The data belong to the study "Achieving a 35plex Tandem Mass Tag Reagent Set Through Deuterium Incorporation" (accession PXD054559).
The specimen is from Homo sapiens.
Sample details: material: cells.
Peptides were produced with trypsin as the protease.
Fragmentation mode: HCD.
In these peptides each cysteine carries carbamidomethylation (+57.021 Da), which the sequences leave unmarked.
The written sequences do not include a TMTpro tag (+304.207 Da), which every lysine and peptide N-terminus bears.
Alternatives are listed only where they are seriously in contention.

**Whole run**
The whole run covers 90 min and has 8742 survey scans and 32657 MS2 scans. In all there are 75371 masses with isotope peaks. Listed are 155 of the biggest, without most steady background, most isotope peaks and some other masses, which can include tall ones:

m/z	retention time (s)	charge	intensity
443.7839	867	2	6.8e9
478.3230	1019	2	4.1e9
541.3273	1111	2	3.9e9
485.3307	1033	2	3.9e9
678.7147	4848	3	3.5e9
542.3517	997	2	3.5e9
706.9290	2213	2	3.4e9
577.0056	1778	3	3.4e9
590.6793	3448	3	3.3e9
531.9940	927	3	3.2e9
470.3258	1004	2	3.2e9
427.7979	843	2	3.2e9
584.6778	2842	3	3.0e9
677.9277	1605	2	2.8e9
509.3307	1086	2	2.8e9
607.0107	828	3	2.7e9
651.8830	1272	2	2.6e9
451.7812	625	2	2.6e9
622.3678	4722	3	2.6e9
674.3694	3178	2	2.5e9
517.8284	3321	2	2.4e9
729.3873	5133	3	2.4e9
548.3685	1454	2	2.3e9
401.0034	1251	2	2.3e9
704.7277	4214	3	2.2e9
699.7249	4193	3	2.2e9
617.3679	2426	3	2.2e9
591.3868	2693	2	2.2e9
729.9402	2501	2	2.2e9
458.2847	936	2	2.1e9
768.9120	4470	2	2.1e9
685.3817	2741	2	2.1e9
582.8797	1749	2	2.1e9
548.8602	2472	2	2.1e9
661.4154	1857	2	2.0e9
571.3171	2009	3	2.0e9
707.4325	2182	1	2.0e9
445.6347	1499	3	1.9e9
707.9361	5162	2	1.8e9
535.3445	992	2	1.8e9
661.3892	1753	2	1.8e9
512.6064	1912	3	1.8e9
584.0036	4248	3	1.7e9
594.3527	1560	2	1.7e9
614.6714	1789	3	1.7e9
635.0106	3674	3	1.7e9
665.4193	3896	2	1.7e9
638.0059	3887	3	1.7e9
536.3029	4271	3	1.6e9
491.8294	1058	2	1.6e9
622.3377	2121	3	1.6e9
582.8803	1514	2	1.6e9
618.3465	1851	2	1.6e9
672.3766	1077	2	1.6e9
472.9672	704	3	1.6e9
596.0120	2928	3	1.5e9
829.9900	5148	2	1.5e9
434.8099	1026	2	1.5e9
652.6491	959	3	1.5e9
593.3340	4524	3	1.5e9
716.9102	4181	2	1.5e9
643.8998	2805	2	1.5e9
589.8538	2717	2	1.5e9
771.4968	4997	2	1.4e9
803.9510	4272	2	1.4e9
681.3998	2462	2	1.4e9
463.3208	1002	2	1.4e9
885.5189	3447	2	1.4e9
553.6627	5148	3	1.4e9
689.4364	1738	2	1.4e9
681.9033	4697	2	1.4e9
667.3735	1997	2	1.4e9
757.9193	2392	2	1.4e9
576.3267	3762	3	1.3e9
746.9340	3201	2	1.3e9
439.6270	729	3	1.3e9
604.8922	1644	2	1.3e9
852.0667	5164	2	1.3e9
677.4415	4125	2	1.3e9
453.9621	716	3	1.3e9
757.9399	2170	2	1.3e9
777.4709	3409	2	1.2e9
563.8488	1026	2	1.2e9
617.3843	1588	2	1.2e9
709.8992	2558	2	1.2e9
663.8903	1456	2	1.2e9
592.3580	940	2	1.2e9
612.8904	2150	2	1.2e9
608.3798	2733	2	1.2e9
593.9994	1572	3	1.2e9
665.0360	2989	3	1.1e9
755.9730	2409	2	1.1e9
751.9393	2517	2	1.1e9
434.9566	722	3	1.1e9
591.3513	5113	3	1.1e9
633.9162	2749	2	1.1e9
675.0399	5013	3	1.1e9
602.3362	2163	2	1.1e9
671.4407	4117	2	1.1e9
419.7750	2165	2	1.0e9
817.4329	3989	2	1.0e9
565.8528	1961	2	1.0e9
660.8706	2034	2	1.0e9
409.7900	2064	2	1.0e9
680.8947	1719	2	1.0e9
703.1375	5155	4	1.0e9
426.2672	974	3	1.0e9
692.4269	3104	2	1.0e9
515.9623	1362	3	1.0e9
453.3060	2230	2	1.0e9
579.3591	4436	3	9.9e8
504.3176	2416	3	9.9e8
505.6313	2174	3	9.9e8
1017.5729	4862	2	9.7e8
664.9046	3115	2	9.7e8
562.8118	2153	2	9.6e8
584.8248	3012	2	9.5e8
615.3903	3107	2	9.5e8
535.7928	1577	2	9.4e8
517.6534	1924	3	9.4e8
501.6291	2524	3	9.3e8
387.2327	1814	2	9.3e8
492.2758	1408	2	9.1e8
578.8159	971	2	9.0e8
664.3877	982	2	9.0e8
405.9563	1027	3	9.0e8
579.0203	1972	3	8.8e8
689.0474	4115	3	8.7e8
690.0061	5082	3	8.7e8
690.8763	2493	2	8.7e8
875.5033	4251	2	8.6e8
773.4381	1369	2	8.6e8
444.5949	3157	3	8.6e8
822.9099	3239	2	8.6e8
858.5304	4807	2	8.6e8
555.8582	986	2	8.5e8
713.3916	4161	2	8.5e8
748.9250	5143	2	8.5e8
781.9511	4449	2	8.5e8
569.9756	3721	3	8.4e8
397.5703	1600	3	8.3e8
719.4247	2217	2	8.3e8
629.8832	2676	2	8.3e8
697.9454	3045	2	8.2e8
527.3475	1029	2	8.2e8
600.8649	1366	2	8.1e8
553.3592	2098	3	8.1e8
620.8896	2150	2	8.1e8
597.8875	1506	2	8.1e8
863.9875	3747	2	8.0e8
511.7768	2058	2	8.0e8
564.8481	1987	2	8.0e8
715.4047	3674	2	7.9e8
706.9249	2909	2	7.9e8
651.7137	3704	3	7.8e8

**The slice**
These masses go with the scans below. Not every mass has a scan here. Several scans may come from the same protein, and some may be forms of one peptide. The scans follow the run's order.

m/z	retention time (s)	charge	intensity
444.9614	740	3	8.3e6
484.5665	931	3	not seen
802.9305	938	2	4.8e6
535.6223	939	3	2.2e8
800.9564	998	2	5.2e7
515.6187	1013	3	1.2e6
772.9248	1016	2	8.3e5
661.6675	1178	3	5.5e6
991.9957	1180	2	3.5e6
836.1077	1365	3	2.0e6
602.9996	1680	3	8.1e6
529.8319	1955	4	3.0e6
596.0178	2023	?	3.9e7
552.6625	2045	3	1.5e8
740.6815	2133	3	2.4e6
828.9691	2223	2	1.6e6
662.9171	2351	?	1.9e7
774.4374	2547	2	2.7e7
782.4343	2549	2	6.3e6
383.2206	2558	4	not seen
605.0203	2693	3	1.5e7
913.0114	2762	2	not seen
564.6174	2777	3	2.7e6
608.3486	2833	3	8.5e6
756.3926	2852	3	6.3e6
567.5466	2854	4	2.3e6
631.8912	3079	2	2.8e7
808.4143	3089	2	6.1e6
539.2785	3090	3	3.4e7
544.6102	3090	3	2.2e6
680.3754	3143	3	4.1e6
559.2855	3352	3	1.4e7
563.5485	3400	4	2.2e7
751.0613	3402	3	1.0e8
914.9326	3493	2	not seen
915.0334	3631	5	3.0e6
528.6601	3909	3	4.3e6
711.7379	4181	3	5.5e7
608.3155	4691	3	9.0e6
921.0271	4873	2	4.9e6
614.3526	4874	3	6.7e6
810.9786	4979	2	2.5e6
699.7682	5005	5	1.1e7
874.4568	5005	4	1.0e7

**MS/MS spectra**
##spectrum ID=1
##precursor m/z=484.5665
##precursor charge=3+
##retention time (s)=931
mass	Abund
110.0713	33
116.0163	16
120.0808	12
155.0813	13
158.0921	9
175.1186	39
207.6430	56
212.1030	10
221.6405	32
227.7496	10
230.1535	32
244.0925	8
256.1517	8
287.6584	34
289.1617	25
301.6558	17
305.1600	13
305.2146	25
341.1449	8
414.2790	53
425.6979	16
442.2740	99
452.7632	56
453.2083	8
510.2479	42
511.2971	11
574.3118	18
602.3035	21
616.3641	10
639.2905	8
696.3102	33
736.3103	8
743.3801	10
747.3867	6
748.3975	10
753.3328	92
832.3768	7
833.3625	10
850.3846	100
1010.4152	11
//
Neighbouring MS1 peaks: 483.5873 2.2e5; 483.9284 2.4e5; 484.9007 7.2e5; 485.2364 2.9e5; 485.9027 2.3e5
Fragment annotation:
- immonium H, 110.07
- immonium F, 120.08
- internal PG, 155.08
- y1-NH3, 158.09
- y1, 175.12
- internal PGG, 212.10
- b1^2+, 221.64
- internal GGE, 244.09
- b2^2+, 301.66
- y2-NH3, 305.16
- intact tag, 305.21
- internal PGGE, 341.14
- a1, 414.28
- y8^2+, 425.70
- b1, 442.27
- y4, 510.25
- a2, 574.31
- b2, 602.30
- y5, 639.29
- y6, 696.31
- y7-NH3, 736.31
- y7, 753.33
- y8-H2O, 832.38
- y8-NH3, 833.36
- y8, 850.38
- y9, 1010.42
Assignment: HCPGGEGMFR (prob. 99%)

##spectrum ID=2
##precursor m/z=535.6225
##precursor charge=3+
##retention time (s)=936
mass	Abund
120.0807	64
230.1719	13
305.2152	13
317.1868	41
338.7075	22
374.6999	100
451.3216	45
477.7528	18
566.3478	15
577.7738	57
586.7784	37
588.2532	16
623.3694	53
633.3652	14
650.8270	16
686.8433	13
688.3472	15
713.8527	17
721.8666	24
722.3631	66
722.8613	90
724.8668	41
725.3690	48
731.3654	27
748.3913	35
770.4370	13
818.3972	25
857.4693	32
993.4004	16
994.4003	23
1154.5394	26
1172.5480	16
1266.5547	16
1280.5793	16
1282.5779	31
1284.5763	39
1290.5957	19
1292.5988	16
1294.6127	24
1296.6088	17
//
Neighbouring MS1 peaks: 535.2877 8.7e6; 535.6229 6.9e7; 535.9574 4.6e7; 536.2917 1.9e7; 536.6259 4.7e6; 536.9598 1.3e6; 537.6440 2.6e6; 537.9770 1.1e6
Fragment annotation:
- immonium F, 120.08
- intact tag, 305.22
- b3^2+, 317.19
- b4^2+, 374.70
- y1, 451.32
- y2, 566.35
- b8^2+, 577.77
- y3, 623.37
- b3, 633.37
- b4-NH3, 731.37
- b4, 748.39
- y4, 770.44
- b5-NH3, 818.40
- y5, 857.47
- b8, 1154.54
Assignment: RGDDSFGDK (prob. 99%)

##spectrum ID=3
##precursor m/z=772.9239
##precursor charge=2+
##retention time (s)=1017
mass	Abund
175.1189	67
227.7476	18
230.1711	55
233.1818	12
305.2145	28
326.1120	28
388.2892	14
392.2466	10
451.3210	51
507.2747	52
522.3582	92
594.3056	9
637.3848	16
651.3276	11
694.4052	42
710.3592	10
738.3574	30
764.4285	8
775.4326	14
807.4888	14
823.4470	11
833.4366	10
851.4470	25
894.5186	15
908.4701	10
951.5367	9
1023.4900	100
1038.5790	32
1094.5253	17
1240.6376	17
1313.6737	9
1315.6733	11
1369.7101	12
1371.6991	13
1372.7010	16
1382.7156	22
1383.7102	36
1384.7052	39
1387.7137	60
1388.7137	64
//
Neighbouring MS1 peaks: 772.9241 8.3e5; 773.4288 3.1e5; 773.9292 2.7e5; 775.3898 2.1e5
Fragment annotation:
- intact tag, 305.21
- b1, 392.25
- y1, 451.32
- b2, 507.27
- y2, 522.36
- b3, 594.31
- y3, 637.38
- b4, 651.33
- y4, 694.41
- a5, 710.36
- b5, 738.36
- y5, 807.49
- a6, 823.45
- b6-H2O, 833.44
- b6, 851.45
- y6, 894.52
- b7, 908.47
- y7, 951.54
- b8, 1023.49
- y8, 1038.58
- b9, 1094.53
Assignment: SDSGSLGDAK (prob. 99%)

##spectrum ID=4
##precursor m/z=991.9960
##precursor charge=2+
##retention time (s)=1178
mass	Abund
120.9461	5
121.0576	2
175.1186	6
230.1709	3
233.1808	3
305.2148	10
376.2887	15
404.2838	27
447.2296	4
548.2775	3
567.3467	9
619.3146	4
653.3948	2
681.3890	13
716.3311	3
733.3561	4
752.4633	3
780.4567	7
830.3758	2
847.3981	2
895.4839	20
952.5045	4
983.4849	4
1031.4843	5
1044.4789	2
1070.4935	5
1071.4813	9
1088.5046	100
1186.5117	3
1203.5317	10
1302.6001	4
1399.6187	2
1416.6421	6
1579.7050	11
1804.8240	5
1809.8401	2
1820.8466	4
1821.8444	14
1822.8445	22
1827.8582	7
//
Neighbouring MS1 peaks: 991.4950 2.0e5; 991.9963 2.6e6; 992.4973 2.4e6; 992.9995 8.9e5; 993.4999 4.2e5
Fragment annotation:
- y1, 175.12
- intact tag, 305.21
- a1, 376.29
- b1, 404.28
- y4, 447.23
- y5, 548.28
- b2, 567.35
- y6, 619.31
- a3, 653.39
- b3, 681.39
- y7-NH3, 716.33
- y7, 733.36
- a4, 752.46
- b4, 780.46
- y8-NH3, 830.38
- y8, 847.40
- b5, 895.48
- b6, 952.50
- precursor-NH3^2+, 983.48
- y10, 1031.48
- y11-H2O, 1070.49
- y11-NH3, 1071.48
- y11, 1088.50
- y12-NH3, 1186.51
- y12, 1203.53
- y13, 1302.60
- y14-NH3, 1399.62
- y14, 1416.64
- y15, 1579.71
Assignment: VYNVDGPSNNATGQSR (prob. 99%)

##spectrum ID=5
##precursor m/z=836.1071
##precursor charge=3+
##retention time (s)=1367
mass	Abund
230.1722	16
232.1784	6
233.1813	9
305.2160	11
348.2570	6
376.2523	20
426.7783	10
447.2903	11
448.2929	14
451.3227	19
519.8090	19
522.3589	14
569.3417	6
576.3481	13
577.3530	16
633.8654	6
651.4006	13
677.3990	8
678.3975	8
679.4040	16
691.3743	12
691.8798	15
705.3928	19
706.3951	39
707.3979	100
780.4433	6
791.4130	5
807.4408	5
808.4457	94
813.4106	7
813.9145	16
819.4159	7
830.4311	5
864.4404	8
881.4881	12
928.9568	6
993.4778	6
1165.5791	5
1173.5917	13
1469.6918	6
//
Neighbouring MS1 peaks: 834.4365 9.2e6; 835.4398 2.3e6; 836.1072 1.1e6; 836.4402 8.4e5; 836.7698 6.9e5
Fragment annotation:
- intact tag, 305.22
- b2^2+, 426.78
- y1, 451.32
- b4^2+, 519.81
- y2, 522.36
- b5^2+, 569.34
- b6^2+, 633.87
- y3, 651.40
- b7^2+, 691.37
- b7^2+ M+1, 691.88
- y4, 780.44
- b9^2+, 813.41
- precursor-NH3^3+, 830.43
- y5, 881.49
Assignment: KDADVEDEDTEEAK (prob. 99%)

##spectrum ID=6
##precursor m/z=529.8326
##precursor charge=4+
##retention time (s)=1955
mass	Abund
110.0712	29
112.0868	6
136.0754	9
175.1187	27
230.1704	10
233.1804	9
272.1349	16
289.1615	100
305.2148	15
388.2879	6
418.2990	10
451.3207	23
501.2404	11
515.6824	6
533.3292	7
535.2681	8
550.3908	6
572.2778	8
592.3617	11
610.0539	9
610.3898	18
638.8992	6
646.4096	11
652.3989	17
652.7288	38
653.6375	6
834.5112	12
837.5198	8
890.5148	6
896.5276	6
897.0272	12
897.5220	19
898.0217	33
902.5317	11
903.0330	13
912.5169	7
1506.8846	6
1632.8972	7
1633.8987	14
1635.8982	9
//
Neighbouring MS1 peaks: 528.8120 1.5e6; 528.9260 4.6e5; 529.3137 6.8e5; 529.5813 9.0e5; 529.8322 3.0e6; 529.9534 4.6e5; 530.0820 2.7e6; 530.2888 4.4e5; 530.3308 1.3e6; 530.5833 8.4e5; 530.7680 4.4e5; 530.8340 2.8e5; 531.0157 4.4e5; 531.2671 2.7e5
Fragment annotation:
- immonium R-NH3, 112.09
- immonium Y, 136.08
- y1, 175.12
- y2-NH3, 272.13
- y2, 289.16
- intact tag, 305.21
- b1, 418.30
- y4, 501.24
- b5^3+, 515.68
- y5, 572.28
- b8^3+, 610.05
- b8^3+ M+1, 610.39
Assignment: IYKVKAPDNR (prob. 85%)

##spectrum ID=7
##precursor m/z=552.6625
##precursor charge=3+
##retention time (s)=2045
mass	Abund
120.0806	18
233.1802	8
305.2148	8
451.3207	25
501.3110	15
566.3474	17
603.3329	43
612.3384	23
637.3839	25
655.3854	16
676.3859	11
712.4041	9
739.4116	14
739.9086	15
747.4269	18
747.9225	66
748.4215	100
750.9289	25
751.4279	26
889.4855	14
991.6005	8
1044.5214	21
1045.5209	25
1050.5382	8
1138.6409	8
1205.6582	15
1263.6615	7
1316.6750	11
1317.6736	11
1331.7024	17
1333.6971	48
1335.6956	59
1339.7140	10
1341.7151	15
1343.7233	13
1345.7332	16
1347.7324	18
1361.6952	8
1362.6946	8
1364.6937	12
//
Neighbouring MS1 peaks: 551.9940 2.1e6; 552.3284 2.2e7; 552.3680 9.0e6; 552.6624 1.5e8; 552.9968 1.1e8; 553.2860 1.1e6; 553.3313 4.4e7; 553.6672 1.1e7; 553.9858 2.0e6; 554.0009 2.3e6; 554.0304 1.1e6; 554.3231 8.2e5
Fragment annotation:
- immonium F, 120.08
- intact tag, 305.21
- y1, 451.32
- b2-NH3, 501.31
- y2, 566.35
- b9^2+, 603.33
- y3, 637.38
- b4-NH3, 655.39
- b6-NH3, 889.49
- y8, 1138.64
- b9, 1205.66
Assignment: GRPGFSIADK (prob. 75%)

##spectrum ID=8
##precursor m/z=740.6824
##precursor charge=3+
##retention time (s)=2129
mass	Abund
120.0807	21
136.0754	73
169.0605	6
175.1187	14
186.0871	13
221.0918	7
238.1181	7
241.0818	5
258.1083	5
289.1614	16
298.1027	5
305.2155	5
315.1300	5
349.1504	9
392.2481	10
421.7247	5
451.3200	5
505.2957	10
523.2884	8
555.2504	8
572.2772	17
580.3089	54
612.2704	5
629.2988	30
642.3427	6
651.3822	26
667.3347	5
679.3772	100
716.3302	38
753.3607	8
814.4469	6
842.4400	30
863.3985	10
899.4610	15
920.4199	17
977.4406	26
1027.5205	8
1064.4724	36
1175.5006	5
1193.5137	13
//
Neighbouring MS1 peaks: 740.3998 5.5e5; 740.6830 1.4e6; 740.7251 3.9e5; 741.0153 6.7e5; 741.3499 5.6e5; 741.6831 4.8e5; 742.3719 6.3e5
Fragment annotation:
- immonium F, 120.08
- immonium Y, 136.08
- y1, 175.12
- internal GQ, 186.09
- internal YG, 221.09
- y4^2+, 238.12
- internal QE, 258.11
- y2, 289.16
- intact tag, 305.22
- internal GQE, 315.13
- internal YGQ, 349.15
- b1, 392.25
- b2, 523.29
- y5-NH3, 555.25
- y5, 572.28
- b3, 580.31
- y6-NH3, 612.27
- y6, 629.30
- a4, 651.38
- b4, 679.38
- y7, 716.33
- a5, 814.45
- b5, 842.44
- y8, 863.40
- b6, 899.46
- y9, 920.42
- y10, 977.44
- b7, 1027.52
- y11, 1064.47
- y12-H2O, 1175.50
- y12, 1193.51
Assignment: SMGVYGQESGGFSGPGENR (prob. 99%)

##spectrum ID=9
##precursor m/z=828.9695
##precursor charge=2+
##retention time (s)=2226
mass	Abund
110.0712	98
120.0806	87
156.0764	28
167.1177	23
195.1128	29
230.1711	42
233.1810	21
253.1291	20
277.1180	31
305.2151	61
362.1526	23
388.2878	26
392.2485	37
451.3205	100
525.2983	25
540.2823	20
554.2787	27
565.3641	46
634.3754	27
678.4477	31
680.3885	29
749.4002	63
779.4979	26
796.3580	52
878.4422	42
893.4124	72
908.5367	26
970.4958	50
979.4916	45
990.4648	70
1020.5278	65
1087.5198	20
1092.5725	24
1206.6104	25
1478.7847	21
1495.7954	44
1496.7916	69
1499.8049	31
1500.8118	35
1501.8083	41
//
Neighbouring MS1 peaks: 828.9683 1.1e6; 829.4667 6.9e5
Fragment annotation:
- intact tag, 305.22
- b1, 392.25
- y1, 451.32
- y2, 565.36
- b3, 634.38
- y3, 678.45
- b4, 749.40
- y4, 779.50
- b5, 878.44
- y5, 908.54
- b6, 979.49
- b7, 1092.57
- b8, 1206.61
Assignment: SLEN[Deamidated]ETLNK (prob. 99%)

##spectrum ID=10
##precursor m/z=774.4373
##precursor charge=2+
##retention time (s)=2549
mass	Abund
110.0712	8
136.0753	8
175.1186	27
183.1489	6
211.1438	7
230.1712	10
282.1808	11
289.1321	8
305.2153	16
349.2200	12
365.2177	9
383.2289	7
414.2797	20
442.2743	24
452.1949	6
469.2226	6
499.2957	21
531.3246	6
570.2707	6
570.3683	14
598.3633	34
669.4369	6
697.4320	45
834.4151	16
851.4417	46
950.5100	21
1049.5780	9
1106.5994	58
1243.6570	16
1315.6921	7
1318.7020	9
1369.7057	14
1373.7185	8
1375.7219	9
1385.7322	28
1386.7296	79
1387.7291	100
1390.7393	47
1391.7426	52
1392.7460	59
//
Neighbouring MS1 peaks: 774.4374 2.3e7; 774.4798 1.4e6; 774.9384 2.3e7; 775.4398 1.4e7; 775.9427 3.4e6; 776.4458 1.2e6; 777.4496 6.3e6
Fragment annotation:
- immonium H, 110.07
- immonium Y, 136.08
- y1, 175.12
- internal PL-CO, 183.15
- internal PL, 211.14
- internal PLA, 282.18
- y2-NH3, 289.13
- intact tag, 305.22
- internal PLAT, 383.23
- a1, 414.28
- b1, 442.27
- y3-NH3, 452.19
- y3, 469.22
- b2, 499.30
- b8-H2O^2+, 531.32
- y4, 570.27
- a3, 570.37
- b3, 598.36
- a4, 669.44
- b4, 697.43
- y7-NH3, 834.42
- y7, 851.44
- y8, 950.51
- y9, 1049.58
- y10, 1106.60
Assignment: HGVVPLATYMR (prob. 99%)

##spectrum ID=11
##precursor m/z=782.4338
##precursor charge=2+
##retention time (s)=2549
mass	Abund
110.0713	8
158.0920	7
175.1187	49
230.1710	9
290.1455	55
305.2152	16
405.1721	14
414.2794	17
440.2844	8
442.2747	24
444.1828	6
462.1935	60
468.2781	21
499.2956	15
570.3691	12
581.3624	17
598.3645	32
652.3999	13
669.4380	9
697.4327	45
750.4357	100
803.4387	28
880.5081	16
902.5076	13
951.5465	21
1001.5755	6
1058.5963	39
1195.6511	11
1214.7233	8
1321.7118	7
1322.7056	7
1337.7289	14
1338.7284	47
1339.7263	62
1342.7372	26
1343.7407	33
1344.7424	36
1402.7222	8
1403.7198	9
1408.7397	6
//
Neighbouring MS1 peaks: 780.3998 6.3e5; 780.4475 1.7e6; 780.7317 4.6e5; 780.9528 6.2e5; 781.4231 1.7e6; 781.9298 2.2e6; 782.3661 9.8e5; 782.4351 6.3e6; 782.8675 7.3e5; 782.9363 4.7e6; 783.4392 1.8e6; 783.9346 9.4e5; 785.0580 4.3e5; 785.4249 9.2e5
Against scan 10, this peptide measures about 15.99 Da heavier. Recurring here: scan 10's b1, b2, b3, b4 and y1.
Fragment annotation:
- immonium H, 110.07
- y1-NH3, 158.09
- y1, 175.12
- intact tag, 305.22
- a1, 414.28
- b1, 442.27
- b2, 499.30
- a3, 570.37
- b3, 598.36
- a4, 669.44
- b4, 697.43
- precursor-CH4SO^2+, 750.44
- y7-CH4SO, 803.44
- y8-CH4SO, 902.51
- y9-CH4SO, 1001.58
- y10-CH4SO, 1058.60
Assignment: HGVVPLATYM[Oxidation]R (prob. 99%)

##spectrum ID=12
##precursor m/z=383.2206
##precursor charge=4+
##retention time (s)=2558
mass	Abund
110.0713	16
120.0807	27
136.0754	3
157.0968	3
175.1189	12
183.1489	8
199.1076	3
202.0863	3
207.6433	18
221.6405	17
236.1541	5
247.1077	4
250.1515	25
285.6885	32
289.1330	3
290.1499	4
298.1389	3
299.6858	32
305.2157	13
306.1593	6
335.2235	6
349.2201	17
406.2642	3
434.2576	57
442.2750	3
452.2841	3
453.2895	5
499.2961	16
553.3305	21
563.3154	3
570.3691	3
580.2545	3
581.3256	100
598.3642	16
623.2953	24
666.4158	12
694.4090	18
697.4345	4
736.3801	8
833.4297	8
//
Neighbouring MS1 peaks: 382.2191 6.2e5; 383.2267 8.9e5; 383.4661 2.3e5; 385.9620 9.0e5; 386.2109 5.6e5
Against scan 10, this peptide measures about 18.01 Da lighter. Recurring here: that scan's b1, b2, b3, b4 and y1. Shifted by that mass: scan 10's y7 to 833.43.
Fragment annotation:
- immonium H, 110.07
- immonium Y, 136.08
- y1, 175.12
- b1^2+, 221.64
- b2^2+, 250.15
- y2-NH3, 289.13
- b3^2+, 299.69
- intact tag, 305.22
- y2, 306.16
- b4^2+, 349.22
- b1, 442.28
- b2, 499.30
- a3, 570.37
- b3, 598.36
- y5, 623.30
- b4, 697.43
- y6, 736.38
- y7, 833.43
Assignment: HGVVPLAT[Dehydrated]YMR (prob. 85%)

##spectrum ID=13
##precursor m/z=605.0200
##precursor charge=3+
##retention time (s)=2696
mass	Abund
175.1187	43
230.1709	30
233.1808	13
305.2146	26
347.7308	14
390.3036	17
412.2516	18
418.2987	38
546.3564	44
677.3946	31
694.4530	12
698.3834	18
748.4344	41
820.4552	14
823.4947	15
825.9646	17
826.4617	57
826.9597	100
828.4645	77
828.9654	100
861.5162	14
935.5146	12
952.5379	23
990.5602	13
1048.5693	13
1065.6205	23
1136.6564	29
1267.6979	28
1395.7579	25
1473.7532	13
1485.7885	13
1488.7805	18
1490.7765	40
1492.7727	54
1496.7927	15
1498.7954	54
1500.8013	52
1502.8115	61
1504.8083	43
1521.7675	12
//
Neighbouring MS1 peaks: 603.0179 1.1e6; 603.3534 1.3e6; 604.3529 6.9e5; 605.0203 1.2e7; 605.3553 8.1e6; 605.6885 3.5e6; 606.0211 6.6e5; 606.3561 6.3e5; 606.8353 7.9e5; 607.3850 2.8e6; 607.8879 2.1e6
Fragment annotation:
- y1, 175.12
- intact tag, 305.21
- y3^2+, 347.73
- a1, 390.30
- y4^2+, 412.25
- b1, 418.30
- b2, 546.36
- b3, 677.39
- y3, 694.45
- y9^2+, 698.38
- b4, 748.43
- y4, 823.49
- b5, 861.52
- y5-NH3, 935.51
- y5, 952.54
- b6, 990.56
- y6, 1065.62
- y7, 1136.66
- y8, 1267.70
- y9, 1395.76
Assignment: LQMAIEESKR (prob. 99%)

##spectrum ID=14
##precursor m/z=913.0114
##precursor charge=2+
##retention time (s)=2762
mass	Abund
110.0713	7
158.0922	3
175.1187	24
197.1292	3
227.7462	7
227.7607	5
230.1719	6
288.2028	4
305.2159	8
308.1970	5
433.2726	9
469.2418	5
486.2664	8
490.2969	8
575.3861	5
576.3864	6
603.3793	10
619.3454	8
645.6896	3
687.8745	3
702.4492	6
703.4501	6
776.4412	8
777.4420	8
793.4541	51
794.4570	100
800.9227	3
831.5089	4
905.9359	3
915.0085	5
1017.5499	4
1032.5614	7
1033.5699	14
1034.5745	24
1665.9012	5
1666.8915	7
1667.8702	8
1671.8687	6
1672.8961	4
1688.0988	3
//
Fragment annotation:
- y1-NH3, 158.09
- y1, 175.12
- intact tag, 305.22
- internal PPI, 308.20
- b1, 433.27
- y4-NH3, 469.24
- y4, 486.27
- b2, 490.30
- a3, 575.39
- b3, 603.38
- internal PPIPVD, 619.35
- y13-H2O^2+, 687.87
- b4, 702.45
- y7, 793.45
- b7, 1032.56
Assignment: QGIVQSDPPIPVDR (prob. 99%)

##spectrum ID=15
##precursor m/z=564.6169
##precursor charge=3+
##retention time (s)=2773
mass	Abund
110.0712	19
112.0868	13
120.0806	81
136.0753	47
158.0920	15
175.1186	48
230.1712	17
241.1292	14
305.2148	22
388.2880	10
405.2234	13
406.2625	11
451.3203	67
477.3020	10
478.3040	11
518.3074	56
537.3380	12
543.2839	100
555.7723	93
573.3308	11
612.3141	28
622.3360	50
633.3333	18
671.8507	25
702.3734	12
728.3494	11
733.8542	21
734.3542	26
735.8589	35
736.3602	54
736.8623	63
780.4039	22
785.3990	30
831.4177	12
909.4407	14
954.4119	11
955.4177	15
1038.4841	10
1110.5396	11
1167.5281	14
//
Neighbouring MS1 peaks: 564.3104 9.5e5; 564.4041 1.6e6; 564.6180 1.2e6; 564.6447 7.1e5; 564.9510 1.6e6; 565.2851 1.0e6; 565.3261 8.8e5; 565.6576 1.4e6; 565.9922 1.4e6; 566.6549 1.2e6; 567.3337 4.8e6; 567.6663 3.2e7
Fragment annotation:
- immonium R-NH3, 112.09
- immonium F, 120.08
- y1-NH3, 158.09
- y1, 175.12
- intact tag, 305.21
- y3-CH4SO, 405.22
- y4-CH4SO, 518.31
- precursor-CH4SO^3+, 543.28
- b6^2+, 555.77
- b2-NH3, 573.33
- b7^2+, 612.31
- y5-CH4SO, 633.33
- b3-NH3, 702.37
- y6-CH4SO, 780.40
- b4-NH3, 831.42
- y7-CH4SO, 909.44
- y7-H2O, 955.42
- y8-CH4SO, 1038.48
- b6, 1110.54
- y9-CH4SO, 1167.53
Assignment: REEEFDLFM[Oxidation]R (prob. 90%)

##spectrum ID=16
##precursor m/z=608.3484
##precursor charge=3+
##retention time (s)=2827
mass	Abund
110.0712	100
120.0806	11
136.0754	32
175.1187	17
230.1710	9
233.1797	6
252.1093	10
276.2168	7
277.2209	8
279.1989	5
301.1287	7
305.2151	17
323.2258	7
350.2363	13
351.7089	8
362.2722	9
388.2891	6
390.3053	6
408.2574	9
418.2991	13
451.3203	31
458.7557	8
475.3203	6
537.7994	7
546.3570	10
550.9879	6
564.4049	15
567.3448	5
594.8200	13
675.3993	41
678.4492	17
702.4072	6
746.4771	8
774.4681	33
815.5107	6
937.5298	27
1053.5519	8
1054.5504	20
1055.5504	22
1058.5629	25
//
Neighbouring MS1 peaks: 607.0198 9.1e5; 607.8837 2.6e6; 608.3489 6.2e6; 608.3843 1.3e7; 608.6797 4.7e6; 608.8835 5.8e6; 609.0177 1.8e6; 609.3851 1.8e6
Fragment annotation: none made
Assignment: no peptide assigned

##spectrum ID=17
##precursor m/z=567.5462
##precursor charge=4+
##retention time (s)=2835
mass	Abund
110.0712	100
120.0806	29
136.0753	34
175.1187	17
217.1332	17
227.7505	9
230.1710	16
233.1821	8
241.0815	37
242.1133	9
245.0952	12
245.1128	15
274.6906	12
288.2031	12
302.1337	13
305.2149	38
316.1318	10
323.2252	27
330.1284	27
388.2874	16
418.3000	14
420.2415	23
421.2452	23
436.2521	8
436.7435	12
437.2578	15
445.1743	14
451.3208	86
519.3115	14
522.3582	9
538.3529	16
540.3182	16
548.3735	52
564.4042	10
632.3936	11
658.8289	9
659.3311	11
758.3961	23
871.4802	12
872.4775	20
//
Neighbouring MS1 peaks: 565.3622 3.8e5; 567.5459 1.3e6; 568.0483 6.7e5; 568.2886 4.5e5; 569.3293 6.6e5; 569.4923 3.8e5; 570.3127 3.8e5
Fragment annotation:
- immonium H, 110.07
- immonium F, 120.08
- y2^2+, 274.69
- intact tag, 305.21
- internal PM[Oxidation]A, 316.13
- internal PM[Oxidation]AE, 445.17
- y1, 451.32
- y2, 548.37
- b4, 758.40
- b5, 871.48
Assignment: GVCHIPM[Oxidation]AEPFCPK (prob. 90%)

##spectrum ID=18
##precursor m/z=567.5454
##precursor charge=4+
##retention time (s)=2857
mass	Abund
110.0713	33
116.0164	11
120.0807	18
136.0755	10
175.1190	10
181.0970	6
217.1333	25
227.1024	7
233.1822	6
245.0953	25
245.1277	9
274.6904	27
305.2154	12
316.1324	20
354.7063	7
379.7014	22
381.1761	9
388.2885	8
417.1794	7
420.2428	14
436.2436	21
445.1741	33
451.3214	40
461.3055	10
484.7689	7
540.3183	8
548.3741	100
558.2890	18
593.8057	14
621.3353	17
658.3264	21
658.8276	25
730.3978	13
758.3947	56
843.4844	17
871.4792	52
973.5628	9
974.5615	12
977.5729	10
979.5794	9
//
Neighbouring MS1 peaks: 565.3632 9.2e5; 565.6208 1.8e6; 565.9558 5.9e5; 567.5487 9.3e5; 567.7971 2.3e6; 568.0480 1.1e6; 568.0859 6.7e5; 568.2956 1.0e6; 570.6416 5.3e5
The same precursor as scan 17 and at about the same time. Shared peaks include scan 17's b4, b5, y1, y2 and y2^2+.
Fragment annotation:
- immonium H, 110.07
- immonium F, 120.08
- internal PF-CO, 217.13
- internal EP, 227.10
- internal PM[Oxidation], 245.10
- internal PF, 245.13
- y2^2+, 274.69
- intact tag, 305.22
- internal PM[Oxidation]A, 316.13
- y3^2+, 354.71
- b4^2+, 379.70
- b5^2+, 436.24
- internal PM[Oxidation]AE, 445.17
- y1, 451.32
- b2, 461.31
- b6^2+, 484.77
- y2, 548.37
- b7^2+, 558.29
- b8^2+, 593.81
- b3, 621.34
- b9^2+, 658.33
- b9^2+ M+1, 658.83
- a4, 730.40
- b4, 758.39
- a5, 843.48
- b5, 871.48
Assignment: GVCHIPM[Oxidation]AEPFCPK (prob. 99%)

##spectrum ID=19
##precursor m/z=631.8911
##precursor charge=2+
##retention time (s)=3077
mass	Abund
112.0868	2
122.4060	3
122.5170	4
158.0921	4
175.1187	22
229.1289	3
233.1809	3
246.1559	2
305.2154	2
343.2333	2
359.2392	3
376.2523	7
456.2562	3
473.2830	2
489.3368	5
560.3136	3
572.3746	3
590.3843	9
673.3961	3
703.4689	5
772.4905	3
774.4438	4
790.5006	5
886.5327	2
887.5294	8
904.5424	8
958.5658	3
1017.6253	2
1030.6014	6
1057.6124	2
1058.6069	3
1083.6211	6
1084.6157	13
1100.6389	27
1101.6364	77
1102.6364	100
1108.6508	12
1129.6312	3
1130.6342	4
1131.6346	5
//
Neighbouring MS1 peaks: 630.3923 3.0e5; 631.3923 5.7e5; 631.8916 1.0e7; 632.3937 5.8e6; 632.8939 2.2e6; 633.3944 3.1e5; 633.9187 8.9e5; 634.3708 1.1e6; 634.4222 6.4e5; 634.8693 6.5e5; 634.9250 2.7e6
Fragment annotation:
- immonium R-NH3, 112.09
- y1-NH3, 158.09
- y1, 175.12
- y2-NH3, 229.13
- y2, 246.16
- intact tag, 305.22
- y3, 359.24
- b1, 376.25
- y4-NH3, 456.26
- y4, 473.28
- b2, 489.34
- y5, 560.31
- b3-H2O, 572.37
- b3, 590.38
- y6, 673.40
- b4, 703.47
- b5-H2O, 772.49
- y7, 774.44
- b5, 790.50
- b6-H2O, 886.53
- y8, 887.53
- b6, 904.54
- b7, 1017.63
Assignment: ALTLSNLAR (prob. 99%)

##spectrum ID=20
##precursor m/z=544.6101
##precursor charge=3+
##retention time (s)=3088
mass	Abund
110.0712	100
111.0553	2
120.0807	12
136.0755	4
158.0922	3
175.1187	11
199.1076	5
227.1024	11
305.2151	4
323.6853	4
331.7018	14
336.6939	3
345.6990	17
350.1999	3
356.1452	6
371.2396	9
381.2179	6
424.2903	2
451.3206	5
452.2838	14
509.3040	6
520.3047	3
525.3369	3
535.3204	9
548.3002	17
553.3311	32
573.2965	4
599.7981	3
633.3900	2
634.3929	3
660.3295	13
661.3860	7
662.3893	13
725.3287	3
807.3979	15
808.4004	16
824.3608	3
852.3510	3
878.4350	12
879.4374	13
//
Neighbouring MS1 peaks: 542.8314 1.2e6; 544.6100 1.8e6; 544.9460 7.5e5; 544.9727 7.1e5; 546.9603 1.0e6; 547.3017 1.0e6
Fragment annotation:
- immonium H, 110.07
- immonium F, 120.08
- y1-NH3, 158.09
- y1, 175.12
- intact tag, 305.22
- b3-H2O^2+, 336.69
- b3^2+, 345.70
- y3-CH4SO, 371.24
- b4^2+, 381.22
- a1, 424.29
- b1, 452.28
- a2, 525.34
- b2-H2O, 535.32
- b2, 553.33
- y5-CH4SO, 573.30
- y6-CH4SO, 660.33
- a3, 662.39
- y7-CH4SO, 807.40
- y8-CH4SO, 878.44
- y8-CH4SO M+1, 879.44
Assignment: FTHAFSSDLM[Oxidation]R (prob. 99%)

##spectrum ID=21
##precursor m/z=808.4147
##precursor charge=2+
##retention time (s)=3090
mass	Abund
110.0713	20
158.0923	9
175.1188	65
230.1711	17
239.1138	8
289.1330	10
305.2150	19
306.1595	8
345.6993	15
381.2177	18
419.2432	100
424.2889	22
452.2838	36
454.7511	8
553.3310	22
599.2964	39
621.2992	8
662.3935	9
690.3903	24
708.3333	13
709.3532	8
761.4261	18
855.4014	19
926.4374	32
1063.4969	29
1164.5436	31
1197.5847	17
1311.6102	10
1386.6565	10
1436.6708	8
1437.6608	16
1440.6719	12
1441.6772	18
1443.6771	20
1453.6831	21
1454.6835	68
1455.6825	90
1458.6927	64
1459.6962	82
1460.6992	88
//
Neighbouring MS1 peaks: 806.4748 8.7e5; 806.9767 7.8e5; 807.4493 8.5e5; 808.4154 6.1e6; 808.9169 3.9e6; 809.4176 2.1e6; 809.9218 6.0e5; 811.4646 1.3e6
Relative to scan 20, this peptide measures about 15.99 Da lighter. The peaks in common include scan 20's b1, b2 and y1.
Fragment annotation:
- immonium H, 110.07
- y1-NH3, 158.09
- y1, 175.12
- internal TH, 239.11
- y2-NH3, 289.13
- intact tag, 305.22
- y2, 306.16
- y3, 419.24
- a1, 424.29
- b1, 452.28
- b5^2+, 454.75
- b2, 553.33
- b8^2+, 599.30
- y5, 621.30
- a3, 662.39
- b3, 690.39
- y6, 708.33
- b4, 761.43
- y7, 855.40
- y8, 926.44
- y9, 1063.50
- y10, 1164.54
- b8, 1197.58
Assignment: FTHAFSSDLMR (prob. 99%)

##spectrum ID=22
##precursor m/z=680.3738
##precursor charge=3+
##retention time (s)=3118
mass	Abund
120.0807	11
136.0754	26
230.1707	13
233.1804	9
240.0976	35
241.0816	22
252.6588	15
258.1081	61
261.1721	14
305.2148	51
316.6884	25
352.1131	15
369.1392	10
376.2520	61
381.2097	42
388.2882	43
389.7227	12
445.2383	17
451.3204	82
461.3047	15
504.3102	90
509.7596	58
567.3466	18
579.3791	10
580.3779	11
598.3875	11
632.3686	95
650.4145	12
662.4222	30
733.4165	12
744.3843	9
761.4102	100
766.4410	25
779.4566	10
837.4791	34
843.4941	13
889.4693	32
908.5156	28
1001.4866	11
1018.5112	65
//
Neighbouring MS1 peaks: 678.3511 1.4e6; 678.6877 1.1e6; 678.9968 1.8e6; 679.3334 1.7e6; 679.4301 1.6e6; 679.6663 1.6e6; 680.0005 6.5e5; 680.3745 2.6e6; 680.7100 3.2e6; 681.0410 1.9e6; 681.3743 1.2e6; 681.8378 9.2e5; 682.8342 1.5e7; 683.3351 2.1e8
Fragment annotation:
- intact tag, 305.21
- y1, 451.32
- b5^2+, 509.76
- y4, 779.46
- y5, 908.52
- b5-NH3, 1001.49
- b5, 1018.51
Assignment: M[Oxidation]RIHCLENVDK (prob. 30%)

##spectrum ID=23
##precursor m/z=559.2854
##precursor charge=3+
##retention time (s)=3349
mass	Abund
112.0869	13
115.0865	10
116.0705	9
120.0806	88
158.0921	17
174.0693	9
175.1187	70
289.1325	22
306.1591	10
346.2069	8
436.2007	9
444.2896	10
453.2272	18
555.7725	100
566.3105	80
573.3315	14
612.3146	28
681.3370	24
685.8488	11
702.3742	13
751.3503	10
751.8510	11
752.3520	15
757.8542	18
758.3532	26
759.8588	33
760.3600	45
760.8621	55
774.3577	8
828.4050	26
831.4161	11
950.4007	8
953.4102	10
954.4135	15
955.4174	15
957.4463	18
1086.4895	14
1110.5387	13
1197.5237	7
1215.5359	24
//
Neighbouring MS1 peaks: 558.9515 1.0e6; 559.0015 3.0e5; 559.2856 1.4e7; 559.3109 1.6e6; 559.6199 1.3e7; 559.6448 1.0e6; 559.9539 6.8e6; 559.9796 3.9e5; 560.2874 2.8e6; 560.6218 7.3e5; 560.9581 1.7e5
Against scan 15, the neutral mass is about 15.99 Da lighter. The peaks in common include scan 15's b6, b6^2+, b7^2+ and y1.
Fragment annotation:
- immonium R-NH3, 112.09
- immonium F, 120.08
- y1-NH3, 158.09
- y1, 175.12
- y2-NH3, 289.13
- y2, 306.16
- y3-NH3, 436.20
- y3, 453.23
- b6^2+, 555.77
- y4, 566.31
- b2-NH3, 573.33
- b7^2+, 612.31
- y5, 681.34
- b8^2+, 685.85
- b3-NH3, 702.37
- y6, 828.41
- b4-NH3, 831.42
- y7, 957.45
- y8, 1086.49
- b6, 1110.54
- y9-H2O, 1197.52
- y9, 1215.54
Assignment: REEEFDLFMR (prob. 99%)

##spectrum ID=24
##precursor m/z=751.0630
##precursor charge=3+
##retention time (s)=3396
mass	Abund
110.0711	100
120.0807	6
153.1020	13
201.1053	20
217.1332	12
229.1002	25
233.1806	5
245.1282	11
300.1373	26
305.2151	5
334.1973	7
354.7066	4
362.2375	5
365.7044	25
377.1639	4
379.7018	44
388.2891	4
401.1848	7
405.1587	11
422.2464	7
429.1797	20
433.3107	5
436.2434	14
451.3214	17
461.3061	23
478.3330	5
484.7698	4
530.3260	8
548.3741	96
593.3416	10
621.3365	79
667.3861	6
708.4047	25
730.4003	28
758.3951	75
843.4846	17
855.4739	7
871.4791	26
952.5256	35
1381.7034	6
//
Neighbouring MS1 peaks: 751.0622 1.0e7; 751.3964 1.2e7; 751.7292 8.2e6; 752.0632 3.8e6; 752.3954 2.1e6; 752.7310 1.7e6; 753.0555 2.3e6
Relative to scan 18, the neutral mass is about 15.99 Da lighter. The peaks in common include that scan's b4, b4^2+, b5, b5^2+, b6^2+, y1, y2 and y3^2+.
Fragment annotation:
- immonium H, 110.07
- immonium F, 120.08
- internal PM-CO, 201.11
- internal PF-CO, 217.13
- internal PM, 229.10
- internal PF, 245.13
- internal PMA, 300.14
- intact tag, 305.22
- y3^2+, 354.71
- b1, 362.24
- b4^2+, 379.70
- internal PFC, 405.16
- internal PMAE, 429.18
- a2, 433.31
- b5^2+, 436.24
- y1, 451.32
- b2, 461.31
- b6^2+, 484.77
- y2, 548.37
- a3, 593.34
- b3, 621.34
- y3, 708.40
- a4, 730.40
- b4, 758.40
- a5, 843.48
- y4, 855.47
- b5, 871.48
- y5, 952.53
Assignment: GVCHIPMAEPFCPK (prob. 99%)

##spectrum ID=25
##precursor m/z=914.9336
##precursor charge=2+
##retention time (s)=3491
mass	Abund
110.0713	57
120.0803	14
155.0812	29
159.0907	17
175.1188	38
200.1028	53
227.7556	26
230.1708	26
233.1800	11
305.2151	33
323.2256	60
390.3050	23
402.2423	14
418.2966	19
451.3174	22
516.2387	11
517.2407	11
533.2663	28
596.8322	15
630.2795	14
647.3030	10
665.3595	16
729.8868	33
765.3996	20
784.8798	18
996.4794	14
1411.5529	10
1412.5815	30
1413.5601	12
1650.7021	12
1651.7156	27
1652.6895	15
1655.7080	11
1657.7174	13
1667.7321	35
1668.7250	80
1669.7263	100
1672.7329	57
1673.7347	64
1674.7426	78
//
Fragment annotation: none made
Assignment: unknown

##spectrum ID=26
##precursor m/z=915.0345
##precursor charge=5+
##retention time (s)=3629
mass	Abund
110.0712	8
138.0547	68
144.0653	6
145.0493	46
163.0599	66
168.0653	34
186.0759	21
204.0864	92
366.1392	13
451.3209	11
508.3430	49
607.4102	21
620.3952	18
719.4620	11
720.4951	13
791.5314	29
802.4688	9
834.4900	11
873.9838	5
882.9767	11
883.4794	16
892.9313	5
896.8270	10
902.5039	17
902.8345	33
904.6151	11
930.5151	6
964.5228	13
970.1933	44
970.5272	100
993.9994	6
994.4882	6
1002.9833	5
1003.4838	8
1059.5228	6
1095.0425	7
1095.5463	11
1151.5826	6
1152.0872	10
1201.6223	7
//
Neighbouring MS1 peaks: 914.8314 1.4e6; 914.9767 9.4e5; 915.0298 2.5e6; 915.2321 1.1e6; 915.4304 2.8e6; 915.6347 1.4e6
Fragment annotation: none made
Assignment: unknown

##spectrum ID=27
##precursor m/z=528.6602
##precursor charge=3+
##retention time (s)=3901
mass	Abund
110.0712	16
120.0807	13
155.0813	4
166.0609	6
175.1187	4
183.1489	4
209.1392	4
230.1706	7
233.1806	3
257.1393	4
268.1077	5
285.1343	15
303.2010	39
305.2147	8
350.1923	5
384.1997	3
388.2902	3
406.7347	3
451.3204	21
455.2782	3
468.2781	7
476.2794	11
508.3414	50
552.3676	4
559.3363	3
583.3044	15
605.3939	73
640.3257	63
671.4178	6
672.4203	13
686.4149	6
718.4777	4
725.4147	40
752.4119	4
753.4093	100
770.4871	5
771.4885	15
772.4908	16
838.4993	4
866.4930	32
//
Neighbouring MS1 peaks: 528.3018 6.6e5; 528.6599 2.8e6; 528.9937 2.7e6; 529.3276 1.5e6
Fragment annotation:
- internal PG, 155.08
- y3^2+, 303.20
- intact tag, 305.21
- y1, 451.32
- b1, 468.28
- y2, 508.34
- b2, 583.30
- y3, 605.39
- b3, 640.33
- y4, 718.48
- a4, 725.41
- b4, 753.41
- a5, 838.50
- b5, 866.49
Assignment: YDGIILPGK (prob. 99%)

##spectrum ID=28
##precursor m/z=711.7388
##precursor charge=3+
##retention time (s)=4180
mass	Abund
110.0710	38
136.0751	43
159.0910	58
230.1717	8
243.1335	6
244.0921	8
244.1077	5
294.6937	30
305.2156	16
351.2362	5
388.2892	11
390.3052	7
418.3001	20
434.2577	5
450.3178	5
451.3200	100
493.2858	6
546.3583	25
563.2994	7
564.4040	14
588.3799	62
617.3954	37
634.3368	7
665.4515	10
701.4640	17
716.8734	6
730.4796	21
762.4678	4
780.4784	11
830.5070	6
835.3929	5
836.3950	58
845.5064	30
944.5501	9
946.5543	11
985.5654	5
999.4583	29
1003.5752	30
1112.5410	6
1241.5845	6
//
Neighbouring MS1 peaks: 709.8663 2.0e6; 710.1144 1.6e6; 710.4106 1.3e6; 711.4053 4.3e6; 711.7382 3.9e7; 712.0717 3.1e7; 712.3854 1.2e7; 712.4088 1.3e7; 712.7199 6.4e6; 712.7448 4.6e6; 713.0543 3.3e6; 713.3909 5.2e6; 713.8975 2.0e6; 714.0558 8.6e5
Fragment annotation:
- immonium H, 110.07
- immonium W, 159.09
- internal EL, 243.13
- internal NE, 244.09
- internal GW, 244.11
- y2^2+, 294.69
- intact tag, 305.22
- y3^2+, 351.24
- a1, 390.31
- b1, 418.30
- y1, 451.32
- b2, 546.36
- y2, 588.38
- b3, 617.40
- y3, 701.46
- b4, 730.48
- y4, 830.51
- b5, 845.51
- y5, 944.55
- b6, 946.55
- b7-H2O, 985.57
- b7, 1003.58
Assignment: LQALDTGWNELHK (prob. 99%)

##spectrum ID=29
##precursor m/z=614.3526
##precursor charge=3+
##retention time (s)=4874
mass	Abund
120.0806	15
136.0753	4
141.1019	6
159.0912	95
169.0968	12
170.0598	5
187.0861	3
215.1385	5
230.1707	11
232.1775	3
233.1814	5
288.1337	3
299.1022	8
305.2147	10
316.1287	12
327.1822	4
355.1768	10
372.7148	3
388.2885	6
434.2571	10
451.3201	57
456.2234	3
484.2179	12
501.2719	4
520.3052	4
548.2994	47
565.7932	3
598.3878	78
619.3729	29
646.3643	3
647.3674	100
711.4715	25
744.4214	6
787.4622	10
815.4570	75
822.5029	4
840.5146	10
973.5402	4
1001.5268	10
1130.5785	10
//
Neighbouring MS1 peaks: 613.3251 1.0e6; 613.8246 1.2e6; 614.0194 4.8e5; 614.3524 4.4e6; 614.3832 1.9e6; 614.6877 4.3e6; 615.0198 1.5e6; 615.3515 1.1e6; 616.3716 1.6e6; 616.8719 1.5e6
Fragment annotation:
- immonium F, 120.08
- internal PA-CO, 141.10
- immonium W, 159.09
- internal PA, 169.10
- internal WE-CO, 288.13
- intact tag, 305.21
- internal WE, 316.13
- internal PAW, 355.18
- b1, 434.26
- y1, 451.32
- internal PAWE, 484.22
- a2, 520.31
- b2, 548.30
- y2, 598.39
- a3, 619.37
- b3, 647.37
- y3, 711.47
- b4, 744.42
- a5, 787.46
- b5, 815.46
- y4-H2O, 822.50
- y4, 840.51
- b7, 1130.58
Assignment: ENVPAWEIFK (prob. 99%)

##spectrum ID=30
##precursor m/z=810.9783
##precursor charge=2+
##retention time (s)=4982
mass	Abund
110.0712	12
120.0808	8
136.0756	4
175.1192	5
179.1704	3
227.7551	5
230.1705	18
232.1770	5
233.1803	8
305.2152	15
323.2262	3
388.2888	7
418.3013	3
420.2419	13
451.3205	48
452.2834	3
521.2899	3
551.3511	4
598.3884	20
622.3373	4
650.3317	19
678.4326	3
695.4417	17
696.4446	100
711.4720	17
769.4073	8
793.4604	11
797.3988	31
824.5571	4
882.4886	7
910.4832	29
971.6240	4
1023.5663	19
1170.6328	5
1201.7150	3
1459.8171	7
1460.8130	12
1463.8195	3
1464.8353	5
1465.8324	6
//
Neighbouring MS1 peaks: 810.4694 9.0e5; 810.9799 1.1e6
Fragment annotation:
- immonium F, 120.08
- intact tag, 305.22
- b1, 420.24
- y1, 451.32
- b2, 521.29
- y2, 598.39
- a3, 622.34
- b3, 650.33
- y3, 711.47
- a4, 769.41
- b4, 797.40
- y4, 824.56
- a5, 882.49
- b5, 910.48
- y5, 971.62
- b6, 1023.57
- b7, 1170.63
- y7, 1201.72
Assignment: DTEFILFK (prob. 99%)

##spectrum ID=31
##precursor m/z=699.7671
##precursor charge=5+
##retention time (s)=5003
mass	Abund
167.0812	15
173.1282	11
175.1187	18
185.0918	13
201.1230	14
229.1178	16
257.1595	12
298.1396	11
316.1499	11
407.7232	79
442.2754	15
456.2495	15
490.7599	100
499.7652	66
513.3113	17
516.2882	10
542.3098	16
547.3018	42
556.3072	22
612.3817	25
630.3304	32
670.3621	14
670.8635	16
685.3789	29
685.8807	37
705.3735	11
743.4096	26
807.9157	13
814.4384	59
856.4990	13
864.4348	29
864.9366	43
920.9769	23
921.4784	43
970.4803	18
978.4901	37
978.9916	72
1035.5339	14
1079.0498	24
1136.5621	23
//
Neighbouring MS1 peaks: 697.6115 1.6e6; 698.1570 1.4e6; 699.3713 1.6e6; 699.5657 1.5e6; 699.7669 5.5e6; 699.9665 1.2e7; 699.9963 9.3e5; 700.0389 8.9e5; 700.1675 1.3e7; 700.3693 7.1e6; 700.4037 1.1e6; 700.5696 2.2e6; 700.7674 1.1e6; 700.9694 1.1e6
Fragment annotation:
- internal PS-H2O, 167.08
- internal SI-CO, 173.13
- y1, 175.12
- internal PS, 185.09
- internal SI, 201.12
- internal LD, 229.12
- b2^2+, 257.16
- internal LDS-H2O, 298.14
- internal LDS, 316.15
- b5^2+, 407.72
- b1, 442.28
- b6^2+, 456.25
- b7-H2O^2+, 490.76
- b7^2+, 499.77
- b2, 513.31
- y4, 516.29
- b8-H2O^2+, 547.30
- b8^2+, 556.31
- b3, 612.38
- y5, 630.33
- b10^2+, 670.36
- b10^2+ M+1, 670.86
- y11^2+, 685.38
- y11^2+ M+1, 685.88
- y6, 743.41
- b5, 814.44
- y7, 856.50
- y14^2+, 864.43
- y14^2+ M+1, 864.94
- y15^2+, 920.98
- y15^2+ M+1, 921.48
- y16^2+, 978.49
- y16^2+ M+1, 978.99
Assignment: HAVSDPSILDSLDLNEDEREVLINNINR (prob. 99%)

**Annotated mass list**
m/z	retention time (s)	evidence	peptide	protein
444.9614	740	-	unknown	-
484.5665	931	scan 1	HCPGGEGMFR	WDR74
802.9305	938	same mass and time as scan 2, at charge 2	RGDDSFGDK	EIF4B
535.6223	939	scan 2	RGDDSFGDK	EIF4B
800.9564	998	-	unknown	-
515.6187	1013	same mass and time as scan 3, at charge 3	SDSGSLGDAK	ARHGAP21
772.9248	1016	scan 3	SDSGSLGDAK	ARHGAP21
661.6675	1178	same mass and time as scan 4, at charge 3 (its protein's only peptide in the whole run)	VYNVDGPSNNATGQSR	VANGL1 (rests on one peptide)
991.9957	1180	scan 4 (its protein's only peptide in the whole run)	VYNVDGPSNNATGQSR	VANGL1 (rests on one peptide)
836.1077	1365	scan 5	KDADVEDEDTEEAK	AQR
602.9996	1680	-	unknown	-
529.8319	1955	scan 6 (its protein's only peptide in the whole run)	IYKVKAPDNR	STT3B (rests on one peptide)
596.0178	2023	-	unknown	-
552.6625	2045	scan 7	GRPGFSIADK (uncertain)	RPL11, if the peptide is right
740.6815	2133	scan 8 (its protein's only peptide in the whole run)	SMGVYGQESGGFSGPGENR	EWSR1 (rests on one peptide)
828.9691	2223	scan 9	SLEN[Deamidated]ETLNK	EIF4B
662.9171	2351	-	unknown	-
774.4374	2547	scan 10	HGVVPLATYMR	RPL21
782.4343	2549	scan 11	HGVVPLATYM[Oxidation]R	RPL21
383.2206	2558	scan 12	HGVVPLAT[Dehydrated]YMR	RPL21
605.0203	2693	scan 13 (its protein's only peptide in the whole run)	LQMAIEESKR	EPN1 (rests on one peptide)
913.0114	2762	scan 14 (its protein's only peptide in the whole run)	QGIVQSDPPIPVDR	GGA3 (rests on one peptide)
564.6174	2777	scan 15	REEEFDLFM[Oxidation]R	SMARCA2
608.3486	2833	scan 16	unknown	-
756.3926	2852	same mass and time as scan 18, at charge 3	GVCHIPM[Oxidation]AEPFCPK	MTAP
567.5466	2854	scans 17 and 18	GVCHIPM[Oxidation]AEPFCPK	MTAP
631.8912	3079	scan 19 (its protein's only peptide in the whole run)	ALTLSNLAR	ABCC2 (rests on one peptide)
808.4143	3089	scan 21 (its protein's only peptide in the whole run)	FTHAFSSDLMR	TIGAR (rests on one peptide)
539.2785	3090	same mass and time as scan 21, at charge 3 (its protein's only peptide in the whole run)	FTHAFSSDLMR	TIGAR (rests on one peptide)
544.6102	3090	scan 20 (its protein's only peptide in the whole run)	FTHAFSSDLM[Oxidation]R	TIGAR (rests on one peptide)
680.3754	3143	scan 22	M[Oxidation]RIHCLENVDK (only a guess)	SPTBN1 (or a close relative), if the peptide is right
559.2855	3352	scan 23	REEEFDLFMR	SMARCA2
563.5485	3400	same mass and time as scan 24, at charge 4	GVCHIPMAEPFCPK	MTAP
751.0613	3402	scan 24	GVCHIPMAEPFCPK	MTAP
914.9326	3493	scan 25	unknown	-
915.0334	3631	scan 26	unknown	-
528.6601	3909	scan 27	YDGIILPGK	RPL11
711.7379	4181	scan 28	LQALDTGWNELHK	SPTBN1
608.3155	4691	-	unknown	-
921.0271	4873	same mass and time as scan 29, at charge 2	ENVPAWEIFK	AQR
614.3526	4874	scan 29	ENVPAWEIFK	AQR
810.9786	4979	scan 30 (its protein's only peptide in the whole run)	DTEFILFK	COG3 (rests on one peptide)
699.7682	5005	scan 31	HAVSDPSILDSLDLNEDEREVLINNINR	EIF2S1
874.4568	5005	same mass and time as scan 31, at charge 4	HAVSDPSILDSLDLNEDEREVLINNINR	EIF2S1

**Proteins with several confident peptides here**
- Scans 2 and 9: 2 peptides of Eukaryotic translation initiation factor 4B (EIF4B, P23588). These scans cover residues 215-223 and 445-453 of its 611 residues.
- Scans 5 and 29: 2 peptides of RNA helicase aquarius (AQR, O60306). These scans cover residues 104-113 and 762-775 of its 1485 residues.